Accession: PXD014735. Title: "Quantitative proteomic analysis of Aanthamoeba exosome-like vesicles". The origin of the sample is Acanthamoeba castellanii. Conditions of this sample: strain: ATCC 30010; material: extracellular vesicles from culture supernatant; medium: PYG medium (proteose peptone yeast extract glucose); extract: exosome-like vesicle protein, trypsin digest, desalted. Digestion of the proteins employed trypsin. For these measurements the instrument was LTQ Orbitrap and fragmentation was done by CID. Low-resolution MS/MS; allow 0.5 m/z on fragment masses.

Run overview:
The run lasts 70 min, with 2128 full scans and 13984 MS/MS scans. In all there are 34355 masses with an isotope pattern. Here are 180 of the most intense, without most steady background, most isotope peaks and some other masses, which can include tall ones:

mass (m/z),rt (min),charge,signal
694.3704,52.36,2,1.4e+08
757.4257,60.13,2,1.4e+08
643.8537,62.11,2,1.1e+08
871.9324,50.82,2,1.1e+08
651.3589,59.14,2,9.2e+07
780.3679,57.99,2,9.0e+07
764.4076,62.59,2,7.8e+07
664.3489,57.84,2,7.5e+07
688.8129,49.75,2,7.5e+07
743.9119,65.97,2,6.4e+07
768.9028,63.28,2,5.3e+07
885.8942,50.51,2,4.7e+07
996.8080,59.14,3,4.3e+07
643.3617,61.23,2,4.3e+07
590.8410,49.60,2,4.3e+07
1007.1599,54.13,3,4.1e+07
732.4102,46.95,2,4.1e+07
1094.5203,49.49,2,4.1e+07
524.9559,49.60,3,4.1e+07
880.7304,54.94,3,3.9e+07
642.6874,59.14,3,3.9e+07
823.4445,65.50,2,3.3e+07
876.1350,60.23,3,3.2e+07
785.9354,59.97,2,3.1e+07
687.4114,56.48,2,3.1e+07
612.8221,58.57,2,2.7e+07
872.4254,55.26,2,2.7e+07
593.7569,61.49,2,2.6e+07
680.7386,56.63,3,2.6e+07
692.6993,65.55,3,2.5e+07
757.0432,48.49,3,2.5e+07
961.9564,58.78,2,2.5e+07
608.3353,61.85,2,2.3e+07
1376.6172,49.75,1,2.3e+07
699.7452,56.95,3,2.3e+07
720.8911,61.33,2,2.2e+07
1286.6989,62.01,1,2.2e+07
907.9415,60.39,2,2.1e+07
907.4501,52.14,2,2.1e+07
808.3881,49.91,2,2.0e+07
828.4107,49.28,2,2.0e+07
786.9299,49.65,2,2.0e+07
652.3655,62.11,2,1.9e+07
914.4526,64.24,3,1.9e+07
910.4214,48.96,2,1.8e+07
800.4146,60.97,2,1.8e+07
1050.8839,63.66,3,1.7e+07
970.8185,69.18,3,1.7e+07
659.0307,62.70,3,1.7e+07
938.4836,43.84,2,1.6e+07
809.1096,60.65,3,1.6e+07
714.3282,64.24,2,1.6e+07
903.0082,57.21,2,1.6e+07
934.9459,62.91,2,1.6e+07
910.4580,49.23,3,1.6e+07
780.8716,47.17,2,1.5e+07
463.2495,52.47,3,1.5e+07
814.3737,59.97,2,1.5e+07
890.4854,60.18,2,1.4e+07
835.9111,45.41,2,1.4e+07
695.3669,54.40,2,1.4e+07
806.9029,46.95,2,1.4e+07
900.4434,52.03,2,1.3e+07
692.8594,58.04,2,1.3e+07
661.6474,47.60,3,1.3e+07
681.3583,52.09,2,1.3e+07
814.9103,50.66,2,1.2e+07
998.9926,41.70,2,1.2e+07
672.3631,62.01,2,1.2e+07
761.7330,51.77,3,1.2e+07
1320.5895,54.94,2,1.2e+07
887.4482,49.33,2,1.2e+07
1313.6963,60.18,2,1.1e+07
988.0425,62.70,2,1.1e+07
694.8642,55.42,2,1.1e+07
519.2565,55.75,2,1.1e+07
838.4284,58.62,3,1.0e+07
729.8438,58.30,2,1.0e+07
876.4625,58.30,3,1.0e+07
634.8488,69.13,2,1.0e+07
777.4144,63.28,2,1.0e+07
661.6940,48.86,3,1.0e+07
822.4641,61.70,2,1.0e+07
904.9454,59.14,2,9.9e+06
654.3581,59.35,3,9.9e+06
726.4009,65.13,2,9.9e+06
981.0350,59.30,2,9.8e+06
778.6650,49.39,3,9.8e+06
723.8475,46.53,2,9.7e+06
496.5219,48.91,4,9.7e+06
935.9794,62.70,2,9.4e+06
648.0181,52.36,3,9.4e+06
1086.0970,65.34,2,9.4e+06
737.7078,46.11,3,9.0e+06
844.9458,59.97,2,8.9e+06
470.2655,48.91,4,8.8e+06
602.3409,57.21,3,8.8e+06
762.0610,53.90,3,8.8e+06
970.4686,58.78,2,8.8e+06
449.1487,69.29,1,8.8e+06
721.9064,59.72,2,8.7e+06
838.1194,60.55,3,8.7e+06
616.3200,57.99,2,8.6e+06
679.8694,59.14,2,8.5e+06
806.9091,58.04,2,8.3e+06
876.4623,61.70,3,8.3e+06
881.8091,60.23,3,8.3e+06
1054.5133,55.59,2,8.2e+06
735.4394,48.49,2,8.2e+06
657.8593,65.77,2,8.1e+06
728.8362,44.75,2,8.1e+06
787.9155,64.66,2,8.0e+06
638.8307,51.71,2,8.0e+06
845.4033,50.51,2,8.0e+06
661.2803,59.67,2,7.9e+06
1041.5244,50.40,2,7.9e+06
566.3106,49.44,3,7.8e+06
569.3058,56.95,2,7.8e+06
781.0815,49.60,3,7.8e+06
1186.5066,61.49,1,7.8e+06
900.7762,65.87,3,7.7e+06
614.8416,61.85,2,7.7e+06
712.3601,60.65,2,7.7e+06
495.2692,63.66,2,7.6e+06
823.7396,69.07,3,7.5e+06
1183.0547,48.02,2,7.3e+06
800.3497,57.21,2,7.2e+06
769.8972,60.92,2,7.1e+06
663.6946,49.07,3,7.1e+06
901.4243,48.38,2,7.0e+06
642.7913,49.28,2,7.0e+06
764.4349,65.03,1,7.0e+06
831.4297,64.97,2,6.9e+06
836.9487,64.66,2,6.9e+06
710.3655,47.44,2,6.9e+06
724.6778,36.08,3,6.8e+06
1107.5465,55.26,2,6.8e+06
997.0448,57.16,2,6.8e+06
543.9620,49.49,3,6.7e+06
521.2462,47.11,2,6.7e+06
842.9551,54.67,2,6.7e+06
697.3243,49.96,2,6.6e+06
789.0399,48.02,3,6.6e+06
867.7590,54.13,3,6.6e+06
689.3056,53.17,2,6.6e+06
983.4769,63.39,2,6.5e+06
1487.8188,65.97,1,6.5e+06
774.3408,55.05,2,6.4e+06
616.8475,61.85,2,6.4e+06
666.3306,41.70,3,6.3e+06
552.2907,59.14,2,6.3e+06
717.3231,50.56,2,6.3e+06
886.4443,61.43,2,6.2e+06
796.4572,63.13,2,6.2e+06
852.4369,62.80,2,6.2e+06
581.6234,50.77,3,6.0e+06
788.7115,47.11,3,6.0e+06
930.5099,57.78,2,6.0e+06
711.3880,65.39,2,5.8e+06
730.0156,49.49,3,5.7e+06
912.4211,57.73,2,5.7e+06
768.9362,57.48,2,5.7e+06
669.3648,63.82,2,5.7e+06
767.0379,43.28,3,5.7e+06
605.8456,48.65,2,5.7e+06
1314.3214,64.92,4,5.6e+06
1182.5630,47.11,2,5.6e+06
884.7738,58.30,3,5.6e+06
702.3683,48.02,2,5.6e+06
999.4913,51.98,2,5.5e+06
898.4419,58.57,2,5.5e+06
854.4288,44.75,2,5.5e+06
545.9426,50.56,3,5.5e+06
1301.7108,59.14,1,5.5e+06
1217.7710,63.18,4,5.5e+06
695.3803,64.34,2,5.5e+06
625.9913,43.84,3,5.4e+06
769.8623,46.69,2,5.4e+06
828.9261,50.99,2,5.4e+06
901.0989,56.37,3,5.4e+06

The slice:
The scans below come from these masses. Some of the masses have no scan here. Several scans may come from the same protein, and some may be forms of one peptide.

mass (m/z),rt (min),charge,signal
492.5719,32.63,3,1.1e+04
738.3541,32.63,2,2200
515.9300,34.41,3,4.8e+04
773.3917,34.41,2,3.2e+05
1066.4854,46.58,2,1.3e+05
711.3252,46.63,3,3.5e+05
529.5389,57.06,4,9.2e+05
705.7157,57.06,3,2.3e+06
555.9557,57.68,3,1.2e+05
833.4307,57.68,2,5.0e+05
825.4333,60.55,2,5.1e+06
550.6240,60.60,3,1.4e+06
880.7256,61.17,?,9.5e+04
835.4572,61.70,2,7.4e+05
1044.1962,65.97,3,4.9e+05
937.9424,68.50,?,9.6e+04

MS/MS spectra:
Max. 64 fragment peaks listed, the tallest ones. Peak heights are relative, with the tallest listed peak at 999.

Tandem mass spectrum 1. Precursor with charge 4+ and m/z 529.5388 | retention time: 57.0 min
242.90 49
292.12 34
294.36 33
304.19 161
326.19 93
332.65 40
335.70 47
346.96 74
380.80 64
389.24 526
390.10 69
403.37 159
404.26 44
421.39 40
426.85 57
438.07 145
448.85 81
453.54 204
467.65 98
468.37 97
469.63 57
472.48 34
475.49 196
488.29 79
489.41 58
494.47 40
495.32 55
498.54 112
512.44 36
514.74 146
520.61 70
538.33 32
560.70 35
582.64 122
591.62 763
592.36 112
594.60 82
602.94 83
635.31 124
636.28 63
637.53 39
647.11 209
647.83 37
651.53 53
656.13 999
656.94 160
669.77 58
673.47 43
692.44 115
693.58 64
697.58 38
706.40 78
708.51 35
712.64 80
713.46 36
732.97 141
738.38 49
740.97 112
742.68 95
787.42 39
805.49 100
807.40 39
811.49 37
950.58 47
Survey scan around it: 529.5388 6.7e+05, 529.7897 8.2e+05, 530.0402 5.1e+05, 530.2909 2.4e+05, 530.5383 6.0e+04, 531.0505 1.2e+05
Peptide: YKEDVGLEDAVHTAILTLK [near certain, 99%]
Source protein: Proteasome subunit alpha type (ACA1_163140, L8GYR7)
Peak annotations: 292.12 = b2, 403.37 = b7^2 or b3-H2O, 421.39 = b3, 448.85 = y8^2, 467.65 = b8^2, 475.49 = y13^3, 498.54 = y9^2, 582.64 = y11-H2O^2, 591.62 = y11^2, 635.31 = b5, 636.28 = b5+i, 647.11 = y12-H2O^2, 656.13 = y12^2, 692.44 = b6, 693.58 = b6+i, 712.64 = y13^2, 740.97 = y14^2, 787.42 = b7-H2O, 805.49 = b7

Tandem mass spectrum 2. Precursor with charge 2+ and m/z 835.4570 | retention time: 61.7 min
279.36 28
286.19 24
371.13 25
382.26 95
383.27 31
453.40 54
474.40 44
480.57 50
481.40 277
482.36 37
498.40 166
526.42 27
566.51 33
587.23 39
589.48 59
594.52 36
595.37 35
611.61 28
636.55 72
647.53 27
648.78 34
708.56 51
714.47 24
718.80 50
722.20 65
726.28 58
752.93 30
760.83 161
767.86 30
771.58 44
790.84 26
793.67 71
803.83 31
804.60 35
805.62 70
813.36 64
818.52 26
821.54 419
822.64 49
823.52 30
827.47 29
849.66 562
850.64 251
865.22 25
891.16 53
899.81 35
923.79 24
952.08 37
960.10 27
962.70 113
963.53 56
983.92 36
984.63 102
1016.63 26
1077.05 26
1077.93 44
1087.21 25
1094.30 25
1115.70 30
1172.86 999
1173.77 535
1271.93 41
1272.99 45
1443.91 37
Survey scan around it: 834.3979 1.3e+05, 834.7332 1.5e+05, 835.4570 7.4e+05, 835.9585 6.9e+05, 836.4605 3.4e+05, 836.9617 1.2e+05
Peptide: GAVGNVPLLPYDWIR [near certain, 99%]
Source protein: Uncharacterized protein (ACA1_362300, L8GG92)
Peak annotations: 382.26 = b5-NH3, 383.27 = b5-NH3+i, 474.40 = y3, 481.40 = b6-NH3, 482.36 = b6-NH3+i, 498.40 = b6, 589.48 = y4, 636.55 = y10^2, 708.56 = b8, 722.20 = y12^2, 771.58 = y13^2, 793.67 = a9, 804.60 = b9-NH3, 821.54 = b9, 822.64 = b9+i, 849.66 = y6, 850.64 = y6+i, 962.70 = y7, 963.53 = y7+i, 1172.86 = y9, 1173.77 = y9+i, 1271.93 = y10

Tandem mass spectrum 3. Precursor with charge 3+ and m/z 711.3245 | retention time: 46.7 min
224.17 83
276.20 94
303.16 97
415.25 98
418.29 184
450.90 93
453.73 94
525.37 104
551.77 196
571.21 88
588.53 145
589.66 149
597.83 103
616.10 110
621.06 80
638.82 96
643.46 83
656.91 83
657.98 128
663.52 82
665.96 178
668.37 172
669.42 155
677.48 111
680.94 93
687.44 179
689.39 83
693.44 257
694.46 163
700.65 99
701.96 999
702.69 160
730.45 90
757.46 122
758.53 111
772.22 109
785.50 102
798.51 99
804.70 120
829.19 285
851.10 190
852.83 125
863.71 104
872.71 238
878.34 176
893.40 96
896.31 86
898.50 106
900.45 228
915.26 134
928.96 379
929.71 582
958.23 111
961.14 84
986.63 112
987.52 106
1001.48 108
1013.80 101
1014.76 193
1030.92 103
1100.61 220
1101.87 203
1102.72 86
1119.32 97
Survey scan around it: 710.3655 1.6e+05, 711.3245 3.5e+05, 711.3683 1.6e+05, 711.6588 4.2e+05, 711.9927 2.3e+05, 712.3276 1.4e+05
Peptide: AEC(cam)AVGVAAAISSC(cam)GGPANIPC(cam) [very likely, 90%]
Source protein: Acanthaporin domain-containing protein (ACA1_116700, L8H629)
Peak annotations: 276.20 = y2, 687.44 = b7, 785.50 = y8, 872.71 = b19^2, 900.45 = b10, 928.96 = b20^2, 1100.61 = b12, 1119.32 = y11

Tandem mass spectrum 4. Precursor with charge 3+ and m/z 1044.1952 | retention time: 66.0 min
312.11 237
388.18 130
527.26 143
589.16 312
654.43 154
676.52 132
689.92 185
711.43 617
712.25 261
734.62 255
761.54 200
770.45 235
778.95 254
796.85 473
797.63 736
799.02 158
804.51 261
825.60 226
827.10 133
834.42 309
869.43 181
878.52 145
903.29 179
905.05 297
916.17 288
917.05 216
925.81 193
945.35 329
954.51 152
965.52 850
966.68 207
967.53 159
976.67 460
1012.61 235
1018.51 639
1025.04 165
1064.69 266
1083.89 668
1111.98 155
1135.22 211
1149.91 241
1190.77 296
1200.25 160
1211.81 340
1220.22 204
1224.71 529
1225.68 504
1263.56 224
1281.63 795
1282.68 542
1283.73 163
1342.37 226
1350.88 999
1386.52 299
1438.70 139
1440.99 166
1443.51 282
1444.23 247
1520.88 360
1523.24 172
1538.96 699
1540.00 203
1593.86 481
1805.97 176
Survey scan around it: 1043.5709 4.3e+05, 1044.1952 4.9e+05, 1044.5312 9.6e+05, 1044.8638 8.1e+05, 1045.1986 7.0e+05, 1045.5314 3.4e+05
Peptide: LVDPTSVTHLFNITPTIGC(cam)VMTGMIADAR [very likely, 90%]
Source protein: Proteasome subunit alpha type (ACA1_260270, L8GG17)
Peak annotations: 676.52 = y6, 796.85 = y15^2, 834.42 = y8, 869.43 = b16^2 or y24^3, 925.81 = b17^2, 945.35 = b18-H2O^2, 954.51 = b18^2, 965.52 = y9, 966.68 = y9+i, 1064.69 = y10, 1083.89 = b20^2, 1190.77 = b22-H2O^2, 1224.71 = y11, 1225.68 = y11+i, 1263.56 = y12-H2O, 1281.63 = y12, 1282.68 = y12+i, 1443.51 = b27^2, 1538.96 = b14, 1540.00 = b14+i

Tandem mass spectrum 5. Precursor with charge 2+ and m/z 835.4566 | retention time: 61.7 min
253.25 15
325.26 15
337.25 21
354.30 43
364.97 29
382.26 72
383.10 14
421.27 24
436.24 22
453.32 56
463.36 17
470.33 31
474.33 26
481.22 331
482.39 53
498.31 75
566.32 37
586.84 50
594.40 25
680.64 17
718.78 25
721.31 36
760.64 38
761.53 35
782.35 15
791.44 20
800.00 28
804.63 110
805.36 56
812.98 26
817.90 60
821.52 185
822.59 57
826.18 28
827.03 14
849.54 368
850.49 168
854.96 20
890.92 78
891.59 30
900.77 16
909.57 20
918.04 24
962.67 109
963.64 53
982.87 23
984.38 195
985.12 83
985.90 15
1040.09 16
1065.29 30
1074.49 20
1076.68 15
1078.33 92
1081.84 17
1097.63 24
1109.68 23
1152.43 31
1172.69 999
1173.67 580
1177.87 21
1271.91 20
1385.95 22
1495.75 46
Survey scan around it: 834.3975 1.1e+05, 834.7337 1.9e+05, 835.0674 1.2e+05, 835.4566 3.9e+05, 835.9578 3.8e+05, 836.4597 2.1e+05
The same precursor as scan 2 and at about the same time. Recurring here: that scan's b6, b9, y3, y6, y7 and y9.
Peptide: GAVGNVPLLPYDWIR [near certain, 99%]
Source protein: Uncharacterized protein (ACA1_362300, L8GG92)
Peak annotations: 382.26 = b5-NH3, 383.10 = b5-NH3+i, 470.33 = a6, 474.33 = y3, 481.22 = b6-NH3, 482.39 = b6-NH3+i, 498.31 = b6, 586.84 = y9^2, 804.63 = b9-NH3, 821.52 = b9, 822.59 = b9+i, 849.54 = y6, 850.49 = y6+i, 962.67 = y7, 963.64 = y7+i, 1172.69 = y9, 1173.67 = y9+i, 1495.75 = b14

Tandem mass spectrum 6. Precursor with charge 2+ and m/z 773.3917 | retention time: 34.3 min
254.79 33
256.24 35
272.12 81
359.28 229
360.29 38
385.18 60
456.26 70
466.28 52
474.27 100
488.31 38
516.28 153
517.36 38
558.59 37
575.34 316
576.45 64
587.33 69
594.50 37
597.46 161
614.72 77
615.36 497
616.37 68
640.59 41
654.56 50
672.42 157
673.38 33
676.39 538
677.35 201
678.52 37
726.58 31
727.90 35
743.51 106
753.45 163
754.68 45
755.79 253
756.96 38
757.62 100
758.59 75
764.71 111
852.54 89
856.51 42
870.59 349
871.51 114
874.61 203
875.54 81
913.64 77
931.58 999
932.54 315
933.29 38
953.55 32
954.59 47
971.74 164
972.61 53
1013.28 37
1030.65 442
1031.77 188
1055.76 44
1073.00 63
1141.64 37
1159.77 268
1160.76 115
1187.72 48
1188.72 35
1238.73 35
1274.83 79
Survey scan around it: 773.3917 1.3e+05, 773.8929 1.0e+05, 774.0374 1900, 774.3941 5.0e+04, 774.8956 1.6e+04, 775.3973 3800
Peptide: ASDIEVGVVTTDSPR [near certain, 99%]
Source protein: Proteasome subunit alpha type (ACA1_260270, L8GG17)
Peak annotations: 256.24 = b3-H2O, 272.12 = y2, 359.28 = y3, 360.29 = y3+i, 456.26 = y4-H2O, 474.27 = y4, 488.31 = a5, 516.28 = b5, 517.36 = b5+i, 575.34 = y5, 576.45 = y5+i, 587.33 = a6, 597.46 = b6-H2O, 615.36 = b6, 616.37 = b6+i, 672.42 = b7, 673.38 = b7+i, 676.39 = y6, 677.35 = y6+i, 743.51 = a8, 753.45 = b8-H2O, 764.71 = prec-H2O^2, 852.54 = b9-H2O, 856.51 = y8-H2O, 870.59 = b9, 871.51 = b9+i, 874.61 = y8, 875.54 = y8+i, 913.64 = y9-H2O, 931.58 = y9, 932.54 = y9+i, 953.55 = b10-H2O, 954.59 = b10-NH3, 971.74 = b10, 972.61 = b10+i, 1030.65 = y10, 1031.77 = y10+i, 1141.64 = y11-H2O, 1159.77 = y11, 1160.76 = y11+i, 1187.72 = b12, 1188.72 = b12+i, 1274.83 = b13

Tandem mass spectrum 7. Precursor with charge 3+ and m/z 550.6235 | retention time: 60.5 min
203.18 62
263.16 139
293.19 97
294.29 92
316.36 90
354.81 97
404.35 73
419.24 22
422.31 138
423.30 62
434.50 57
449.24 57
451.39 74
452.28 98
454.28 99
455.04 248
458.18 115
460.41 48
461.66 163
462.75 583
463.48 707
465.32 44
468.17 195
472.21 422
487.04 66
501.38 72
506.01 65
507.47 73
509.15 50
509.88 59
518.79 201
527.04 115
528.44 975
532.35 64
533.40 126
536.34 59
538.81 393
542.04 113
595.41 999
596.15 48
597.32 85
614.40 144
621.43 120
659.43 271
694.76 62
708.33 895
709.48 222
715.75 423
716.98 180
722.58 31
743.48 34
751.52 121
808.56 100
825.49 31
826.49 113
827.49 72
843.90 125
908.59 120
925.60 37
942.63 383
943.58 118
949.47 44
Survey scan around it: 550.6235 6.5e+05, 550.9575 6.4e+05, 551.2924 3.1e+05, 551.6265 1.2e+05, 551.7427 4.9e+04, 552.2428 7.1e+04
Peptide: MAINALQTVLGEDFK [near certain, 99%]
Source protein: Proteasome subunit alpha type (ACA1_260270, L8GG17)
Peak annotations: 203.18 = b2, 294.29 = y2, 316.36 = b3, 354.81 = y6^2, 404.35 = y7^2, 422.31 = b8^2, 455.04 = y8^2, 472.21 = b9^2, 501.38 = b5, 509.88 = y9-H2O^2, 518.79 = y9^2, 528.44 = b10^2, 595.41 = y5, 597.32 = b6-NH3, 614.40 = b6, 621.43 = b12^2, 708.33 = y6, 709.48 = y6+i, 743.48 = b14-H2O^2, 825.49 = b8-H2O, 826.49 = b8-NH3, 827.49 = b8-NH3+i, 908.59 = y8, 925.60 = b9-NH3, 942.63 = b9, 943.58 = b9+i

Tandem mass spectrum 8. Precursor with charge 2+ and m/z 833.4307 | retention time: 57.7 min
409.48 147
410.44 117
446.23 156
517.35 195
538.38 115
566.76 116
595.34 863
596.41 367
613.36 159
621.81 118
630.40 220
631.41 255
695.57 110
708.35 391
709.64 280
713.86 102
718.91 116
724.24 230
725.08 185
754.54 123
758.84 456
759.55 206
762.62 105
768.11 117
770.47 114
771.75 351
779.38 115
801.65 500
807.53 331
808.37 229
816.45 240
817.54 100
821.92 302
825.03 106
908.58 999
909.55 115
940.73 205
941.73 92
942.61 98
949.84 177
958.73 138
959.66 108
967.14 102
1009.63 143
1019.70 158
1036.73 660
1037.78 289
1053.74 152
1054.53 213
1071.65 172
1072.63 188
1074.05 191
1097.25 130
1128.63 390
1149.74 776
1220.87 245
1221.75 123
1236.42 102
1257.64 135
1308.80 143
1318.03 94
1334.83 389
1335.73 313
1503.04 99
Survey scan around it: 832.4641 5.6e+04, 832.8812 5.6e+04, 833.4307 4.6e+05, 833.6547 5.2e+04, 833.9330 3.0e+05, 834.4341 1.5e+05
Against scan 7, the neutral mass is about 16.00 Da heavier. Shared peaks include that scan's y5, y6 and y8. Shifted by that mass: that scan's b5 to 517.35, b6 to 630.40, b9 to 958.73.
Peptide: M(ox)AINALQTVLGEDFK [near certain, 99%]
Source protein: Proteasome subunit alpha type (ACA1_260270, L8GG17)
Peak annotations: 446.23 = b4, 517.35 = b5, 538.38 = y4, 595.34 = y5, 596.41 = y5+i, 613.36 = b6-NH3, 630.40 = b6, 708.35 = y6, 807.53 = y7, 908.58 = y8, 909.55 = y8+i, 958.73 = b9, 1036.73 = y9, 1037.78 = y9+i, 1053.74 = b10-H2O, 1071.65 = b10, 1128.63 = b11, 1149.74 = y10, 1220.87 = y11, 1221.75 = y11+i, 1257.64 = b12, 1334.83 = y12, 1335.73 = y12+i

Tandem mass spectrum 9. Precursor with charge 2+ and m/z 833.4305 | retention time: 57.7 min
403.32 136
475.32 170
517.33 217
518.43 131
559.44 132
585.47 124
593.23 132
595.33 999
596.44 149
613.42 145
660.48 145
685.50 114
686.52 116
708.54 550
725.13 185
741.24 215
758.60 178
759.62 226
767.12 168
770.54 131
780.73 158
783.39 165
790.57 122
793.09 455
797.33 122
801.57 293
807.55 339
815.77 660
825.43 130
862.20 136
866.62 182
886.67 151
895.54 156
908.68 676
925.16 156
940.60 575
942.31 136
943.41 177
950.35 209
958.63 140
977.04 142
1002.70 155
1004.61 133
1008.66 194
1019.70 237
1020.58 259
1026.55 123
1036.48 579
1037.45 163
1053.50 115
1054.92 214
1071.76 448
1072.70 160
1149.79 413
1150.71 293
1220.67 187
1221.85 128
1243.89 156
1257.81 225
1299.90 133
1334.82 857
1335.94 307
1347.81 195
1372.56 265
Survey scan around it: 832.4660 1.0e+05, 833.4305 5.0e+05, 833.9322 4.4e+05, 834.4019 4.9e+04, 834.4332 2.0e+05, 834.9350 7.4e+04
The same precursor as scan 8 and at about the same time. Recurring here: scan 8's y5, y6, y7, y8, y9, y10, y11 and y12.
Peptide: M(ox)AINALQTVLGEDFK [near certain, 99%]
Source protein: Proteasome subunit alpha type (ACA1_260270, L8GG17)
Peak annotations: 517.33 = b5, 595.33 = y5, 596.44 = y5+i, 613.42 = b6-NH3, 708.54 = y6, 758.60 = b7, 807.55 = y7, 908.68 = y8, 940.60 = b9-H2O, 958.63 = b9, 1036.48 = y9, 1037.45 = y9+i, 1071.76 = b10, 1072.70 = b10+i, 1149.79 = y10, 1150.71 = y10+i, 1220.67 = y11, 1221.85 = y11+i, 1257.81 = b12, 1334.82 = y12, 1335.94 = y12+i

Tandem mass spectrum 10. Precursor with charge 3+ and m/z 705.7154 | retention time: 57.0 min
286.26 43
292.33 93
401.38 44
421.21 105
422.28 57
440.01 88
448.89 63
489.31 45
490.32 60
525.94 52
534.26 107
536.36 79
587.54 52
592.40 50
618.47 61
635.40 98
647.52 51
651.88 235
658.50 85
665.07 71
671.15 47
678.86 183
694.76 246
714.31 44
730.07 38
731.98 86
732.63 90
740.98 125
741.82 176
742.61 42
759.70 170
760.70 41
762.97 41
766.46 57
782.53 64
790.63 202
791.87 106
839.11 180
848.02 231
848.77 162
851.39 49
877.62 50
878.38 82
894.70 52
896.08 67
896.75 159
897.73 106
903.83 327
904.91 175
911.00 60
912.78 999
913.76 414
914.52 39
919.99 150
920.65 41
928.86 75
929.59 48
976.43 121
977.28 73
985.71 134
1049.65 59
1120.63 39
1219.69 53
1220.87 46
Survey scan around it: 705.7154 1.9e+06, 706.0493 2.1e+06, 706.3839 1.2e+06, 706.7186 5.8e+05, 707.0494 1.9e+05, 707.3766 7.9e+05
Same neutral mass as scan 1, in a different charge state and at about the same time. Recurring here: that scan's b2, b3, b5, y8^2 and y14^2.
Peptide: YKEDVGLEDAVHTAILTLK [near certain, 99%]
Source protein: Proteasome subunit alpha type (ACA1_163140, L8GYR7)
Peak annotations: 292.33 = b2, 421.21 = b3, 448.89 = y8^2, 534.26 = y10^2, 536.36 = b4, 587.54 = y5, 618.47 = b5-NH3, 635.40 = b5, 658.50 = y6, 678.86 = b12^2, 740.98 = y14^2, 759.70 = y7, 760.70 = y7+i, 790.63 = y15^2, 839.11 = y16-H2O^2, 848.02 = y16^2, 878.38 = b16^2, 896.75 = y8, 897.73 = y8+i, 903.83 = y17-H2O^2, 912.78 = y17^2, 928.86 = b17^2, 976.43 = b18-H2O^2 or y18^2, 1049.65 = b9, 1120.63 = b10, 1219.69 = b11, 1220.87 = b11+i

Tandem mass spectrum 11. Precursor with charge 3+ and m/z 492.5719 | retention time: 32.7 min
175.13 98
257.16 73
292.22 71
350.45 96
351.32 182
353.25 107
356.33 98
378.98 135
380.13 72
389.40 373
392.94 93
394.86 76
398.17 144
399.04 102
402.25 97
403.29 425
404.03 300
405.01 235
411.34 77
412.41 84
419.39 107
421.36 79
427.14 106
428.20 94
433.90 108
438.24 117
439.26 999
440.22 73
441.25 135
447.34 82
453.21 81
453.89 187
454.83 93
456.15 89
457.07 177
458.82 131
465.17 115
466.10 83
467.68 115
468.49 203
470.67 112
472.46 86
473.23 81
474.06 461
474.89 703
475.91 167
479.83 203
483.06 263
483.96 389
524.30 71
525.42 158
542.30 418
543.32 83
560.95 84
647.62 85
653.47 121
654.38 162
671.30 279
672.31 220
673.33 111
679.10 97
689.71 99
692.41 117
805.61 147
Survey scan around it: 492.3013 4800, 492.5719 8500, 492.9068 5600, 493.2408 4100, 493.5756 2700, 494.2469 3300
Relative to scan 10, the neutral mass is about 639.43 Da lighter. The peaks in common include scan 10's b2 and b12^2. Shifted by that mass: that scan's y8 to 257.16 (y2 here).
Peptide: YKEDVGLEDAVHT [near certain, 99%]
Source protein: Proteasome subunit alpha type (ACA1_163140, L8GYR7)
Peak annotations: 257.16 = y2, 292.22 = b2, 356.33 = y3, 392.94 = y7^2, 403.29 = b7^2, 427.14 = y4, 467.68 = b8^2, 524.30 = y5-H2O, 525.42 = b9^2, 542.30 = y5, 543.32 = y5+i, 560.95 = b10^2, 671.30 = y6, 679.10 = b12^2, 692.41 = b6

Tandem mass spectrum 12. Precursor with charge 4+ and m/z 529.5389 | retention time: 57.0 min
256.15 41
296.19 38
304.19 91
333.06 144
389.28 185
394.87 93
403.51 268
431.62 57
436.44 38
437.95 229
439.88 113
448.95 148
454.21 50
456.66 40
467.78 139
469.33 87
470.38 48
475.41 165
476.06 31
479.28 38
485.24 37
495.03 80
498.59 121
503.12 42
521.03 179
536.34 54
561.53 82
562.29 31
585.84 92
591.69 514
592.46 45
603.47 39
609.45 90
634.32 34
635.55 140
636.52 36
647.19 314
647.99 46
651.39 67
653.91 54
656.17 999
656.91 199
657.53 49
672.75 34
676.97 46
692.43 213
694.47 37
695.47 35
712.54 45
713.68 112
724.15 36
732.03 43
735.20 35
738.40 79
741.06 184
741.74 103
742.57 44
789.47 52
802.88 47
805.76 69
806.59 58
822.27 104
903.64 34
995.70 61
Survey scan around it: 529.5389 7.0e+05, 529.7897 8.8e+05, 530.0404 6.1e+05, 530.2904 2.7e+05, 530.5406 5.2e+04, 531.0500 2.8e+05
The same precursor as scan 1 and at about the same time. Shared peaks include scan 1's b8^2, y8^2, y9^2, y11^2, y12^2, y13^2, y13^3 and y14^2.
Peptide: YKEDVGLEDAVHTAILTLK [near certain, 99%]
Source protein: Proteasome subunit alpha type (ACA1_163140, L8GYR7)
Peak annotations: 403.51 = b7^2, 437.95 = y12^3, 448.95 = y8^2, 467.78 = b8^2, 475.41 = y13^3, 498.59 = y9^2, 536.34 = b4, 585.84 = b16^3, 591.69 = y11^2, 635.55 = b5, 636.52 = b5+i, 656.17 = y12^2, 692.43 = b6, 712.54 = y13^2, 741.06 = y14^2, 995.70 = y9

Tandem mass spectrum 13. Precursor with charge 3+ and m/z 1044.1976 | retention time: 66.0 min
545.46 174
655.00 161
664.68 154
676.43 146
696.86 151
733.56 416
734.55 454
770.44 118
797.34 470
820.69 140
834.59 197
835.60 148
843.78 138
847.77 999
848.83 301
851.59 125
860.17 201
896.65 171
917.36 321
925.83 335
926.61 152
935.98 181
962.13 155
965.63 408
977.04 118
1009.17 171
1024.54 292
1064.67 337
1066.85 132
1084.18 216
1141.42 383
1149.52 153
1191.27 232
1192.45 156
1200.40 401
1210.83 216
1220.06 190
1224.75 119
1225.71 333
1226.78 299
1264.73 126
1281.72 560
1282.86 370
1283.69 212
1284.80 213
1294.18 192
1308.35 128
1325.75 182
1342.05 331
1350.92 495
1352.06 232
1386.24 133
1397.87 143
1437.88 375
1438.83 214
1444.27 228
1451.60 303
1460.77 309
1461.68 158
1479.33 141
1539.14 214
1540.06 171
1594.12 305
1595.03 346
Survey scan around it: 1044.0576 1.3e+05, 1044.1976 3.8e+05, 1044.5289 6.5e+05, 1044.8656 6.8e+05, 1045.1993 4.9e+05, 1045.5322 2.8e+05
Same precursor as scan 4 and at about the same time. Shared peaks include scan 4's b17^2, y6, y8, y9, y10, y11, y12 and y15^2.
Peptide: LVDPTSVTHLFNITPTIGC(cam)VMTGMIADAR [very likely, 90%]
Source protein: Proteasome subunit alpha type (ACA1_260270, L8GG17)
Peak annotations: 545.46 = y5, 676.43 = y6, 733.56 = y7, 797.34 = y15^2, 834.59 = y8, 847.77 = y16^2, 860.17 = b16-H2O^2, 925.83 = b17^2, 965.63 = y9, 1064.67 = y10, 1149.52 = b21^2, 1210.83 = b11, 1224.75 = y11, 1281.72 = y12, 1282.86 = y12+i, 1284.80 = b24-H2O^2, 1437.88 = b13, 1438.83 = b13+i

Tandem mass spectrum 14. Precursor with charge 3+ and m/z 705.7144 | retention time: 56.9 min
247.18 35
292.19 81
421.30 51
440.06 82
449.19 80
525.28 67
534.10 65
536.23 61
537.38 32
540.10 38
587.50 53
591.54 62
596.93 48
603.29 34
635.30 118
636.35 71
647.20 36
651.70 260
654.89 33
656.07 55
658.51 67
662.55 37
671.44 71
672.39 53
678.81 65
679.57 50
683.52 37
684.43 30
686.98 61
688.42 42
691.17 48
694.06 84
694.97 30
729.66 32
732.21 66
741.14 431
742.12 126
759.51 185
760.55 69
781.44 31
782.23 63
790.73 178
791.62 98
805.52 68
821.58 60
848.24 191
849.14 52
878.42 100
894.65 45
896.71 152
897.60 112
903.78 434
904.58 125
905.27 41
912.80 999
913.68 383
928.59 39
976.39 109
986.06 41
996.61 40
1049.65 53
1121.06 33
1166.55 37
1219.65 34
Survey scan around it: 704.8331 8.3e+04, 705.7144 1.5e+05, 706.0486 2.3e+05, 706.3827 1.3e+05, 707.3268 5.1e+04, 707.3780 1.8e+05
The same precursor as scan 10 and at about the same time. Shared peaks include that scan's y6, y7, y8, y10^2, y14^2, y15^2, y16^2 and y17^2.
Peptide: YKEDVGLEDAVHTAILTLK [near certain, 99%]
Source protein: Proteasome subunit alpha type (ACA1_163140, L8GYR7)
Peak annotations: 292.19 = b2, 421.30 = b3, 534.10 = y10^2, 536.23 = b4, 587.50 = y5, 591.54 = y11^2, 635.30 = b5, 656.07 = y12^2, 658.51 = y6, 678.81 = b12^2, 741.14 = y14^2, 759.51 = y7, 760.55 = y7+i, 790.73 = y15^2, 805.52 = b7, 821.58 = b15^2, 848.24 = y16^2, 878.42 = b16^2, 896.71 = y8, 897.60 = y8+i, 903.78 = y17-H2O^2, 912.80 = y17^2, 928.59 = b17^2, 1219.65 = b11

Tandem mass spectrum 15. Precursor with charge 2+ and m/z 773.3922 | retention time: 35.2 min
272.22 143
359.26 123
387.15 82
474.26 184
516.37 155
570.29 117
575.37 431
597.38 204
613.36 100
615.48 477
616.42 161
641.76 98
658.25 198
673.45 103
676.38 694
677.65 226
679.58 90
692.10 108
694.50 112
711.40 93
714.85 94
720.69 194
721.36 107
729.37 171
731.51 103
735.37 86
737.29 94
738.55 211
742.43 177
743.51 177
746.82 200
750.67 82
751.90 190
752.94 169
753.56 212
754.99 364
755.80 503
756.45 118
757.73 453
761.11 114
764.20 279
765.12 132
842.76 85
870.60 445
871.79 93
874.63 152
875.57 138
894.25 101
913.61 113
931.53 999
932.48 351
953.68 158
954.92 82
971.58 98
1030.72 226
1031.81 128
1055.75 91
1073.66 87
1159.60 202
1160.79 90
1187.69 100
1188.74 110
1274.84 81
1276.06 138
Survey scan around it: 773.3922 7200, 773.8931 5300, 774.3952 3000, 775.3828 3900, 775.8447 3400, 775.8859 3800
Same precursor as scan 6. Shared peaks include that scan's y3, y4, y5, y6, y8, y9, y10 and y11.
Peptide: ASDIEVGVVTTDSPR [near certain, 99%]
Source protein: Proteasome subunit alpha type (ACA1_260270, L8GG17)
Peak annotations: 272.22 = y2, 359.26 = y3, 387.15 = b4, 474.26 = y4, 516.37 = b5, 575.37 = y5, 597.38 = b6-H2O, 615.48 = b6, 616.42 = b6+i, 676.38 = y6, 694.50 = y13^2, 743.51 = a8, 870.60 = b9, 871.79 = b9+i, 874.63 = y8, 931.53 = y9, 932.48 = y9+i, 971.58 = b10, 1030.72 = y10, 1031.81 = y10+i, 1159.60 = y11, 1160.79 = y11+i, 1187.69 = b12

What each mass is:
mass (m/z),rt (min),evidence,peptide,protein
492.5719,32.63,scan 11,YKEDVGLEDAVHT,Proteasome subunit alpha type (L8GYR7)
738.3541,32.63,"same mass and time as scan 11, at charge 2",YKEDVGLEDAVHT,Proteasome subunit alpha type (L8GYR7)
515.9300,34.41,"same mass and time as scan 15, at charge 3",ASDIEVGVVTTDSPR,Proteasome subunit alpha type (L8GG17)
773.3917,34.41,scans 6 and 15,ASDIEVGVVTTDSPR,Proteasome subunit alpha type (L8GG17)
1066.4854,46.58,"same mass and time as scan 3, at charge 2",AEC(cam)AVGVAAAISSC(cam)GGPANIPC(cam),Acanthaporin domain-containing protein (L8H629)
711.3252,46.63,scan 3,AEC(cam)AVGVAAAISSC(cam)GGPANIPC(cam),Acanthaporin domain-containing protein (L8H629)
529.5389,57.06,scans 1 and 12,YKEDVGLEDAVHTAILTLK,Proteasome subunit alpha type (L8GYR7)
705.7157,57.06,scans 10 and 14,YKEDVGLEDAVHTAILTLK,Proteasome subunit alpha type (L8GYR7)
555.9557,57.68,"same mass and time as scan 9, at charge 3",M(ox)AINALQTVLGEDFK,Proteasome subunit alpha type (L8GG17)
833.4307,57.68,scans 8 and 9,M(ox)AINALQTVLGEDFK,Proteasome subunit alpha type (L8GG17)
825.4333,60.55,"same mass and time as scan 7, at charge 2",MAINALQTVLGEDFK,Proteasome subunit alpha type (L8GG17)
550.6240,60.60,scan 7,MAINALQTVLGEDFK,Proteasome subunit alpha type (L8GG17)
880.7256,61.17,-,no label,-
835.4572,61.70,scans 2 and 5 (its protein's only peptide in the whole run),GAVGNVPLLPYDWIR,Uncharacterized protein (L8GG92) (rests on one peptide)
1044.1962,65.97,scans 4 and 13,LVDPTSVTHLFNITPTIGC(cam)VMTGMIADAR,Proteasome subunit alpha type (L8GG17)
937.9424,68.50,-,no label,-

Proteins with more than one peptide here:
- Scans 1, 10, 11, 12 and 14: 2 peptides of Proteasome subunit alpha type (ACA1_163140, L8GYR7). These scans cover residues 169-187 of its 229 residues.
- Scans 4, 6, 7, 8, 9, 13 and 15: 3 peptides of Proteasome subunit alpha type (ACA1_260270, L8GG17). These scans cover residues 58-86 and 193-222 of its 242 residues.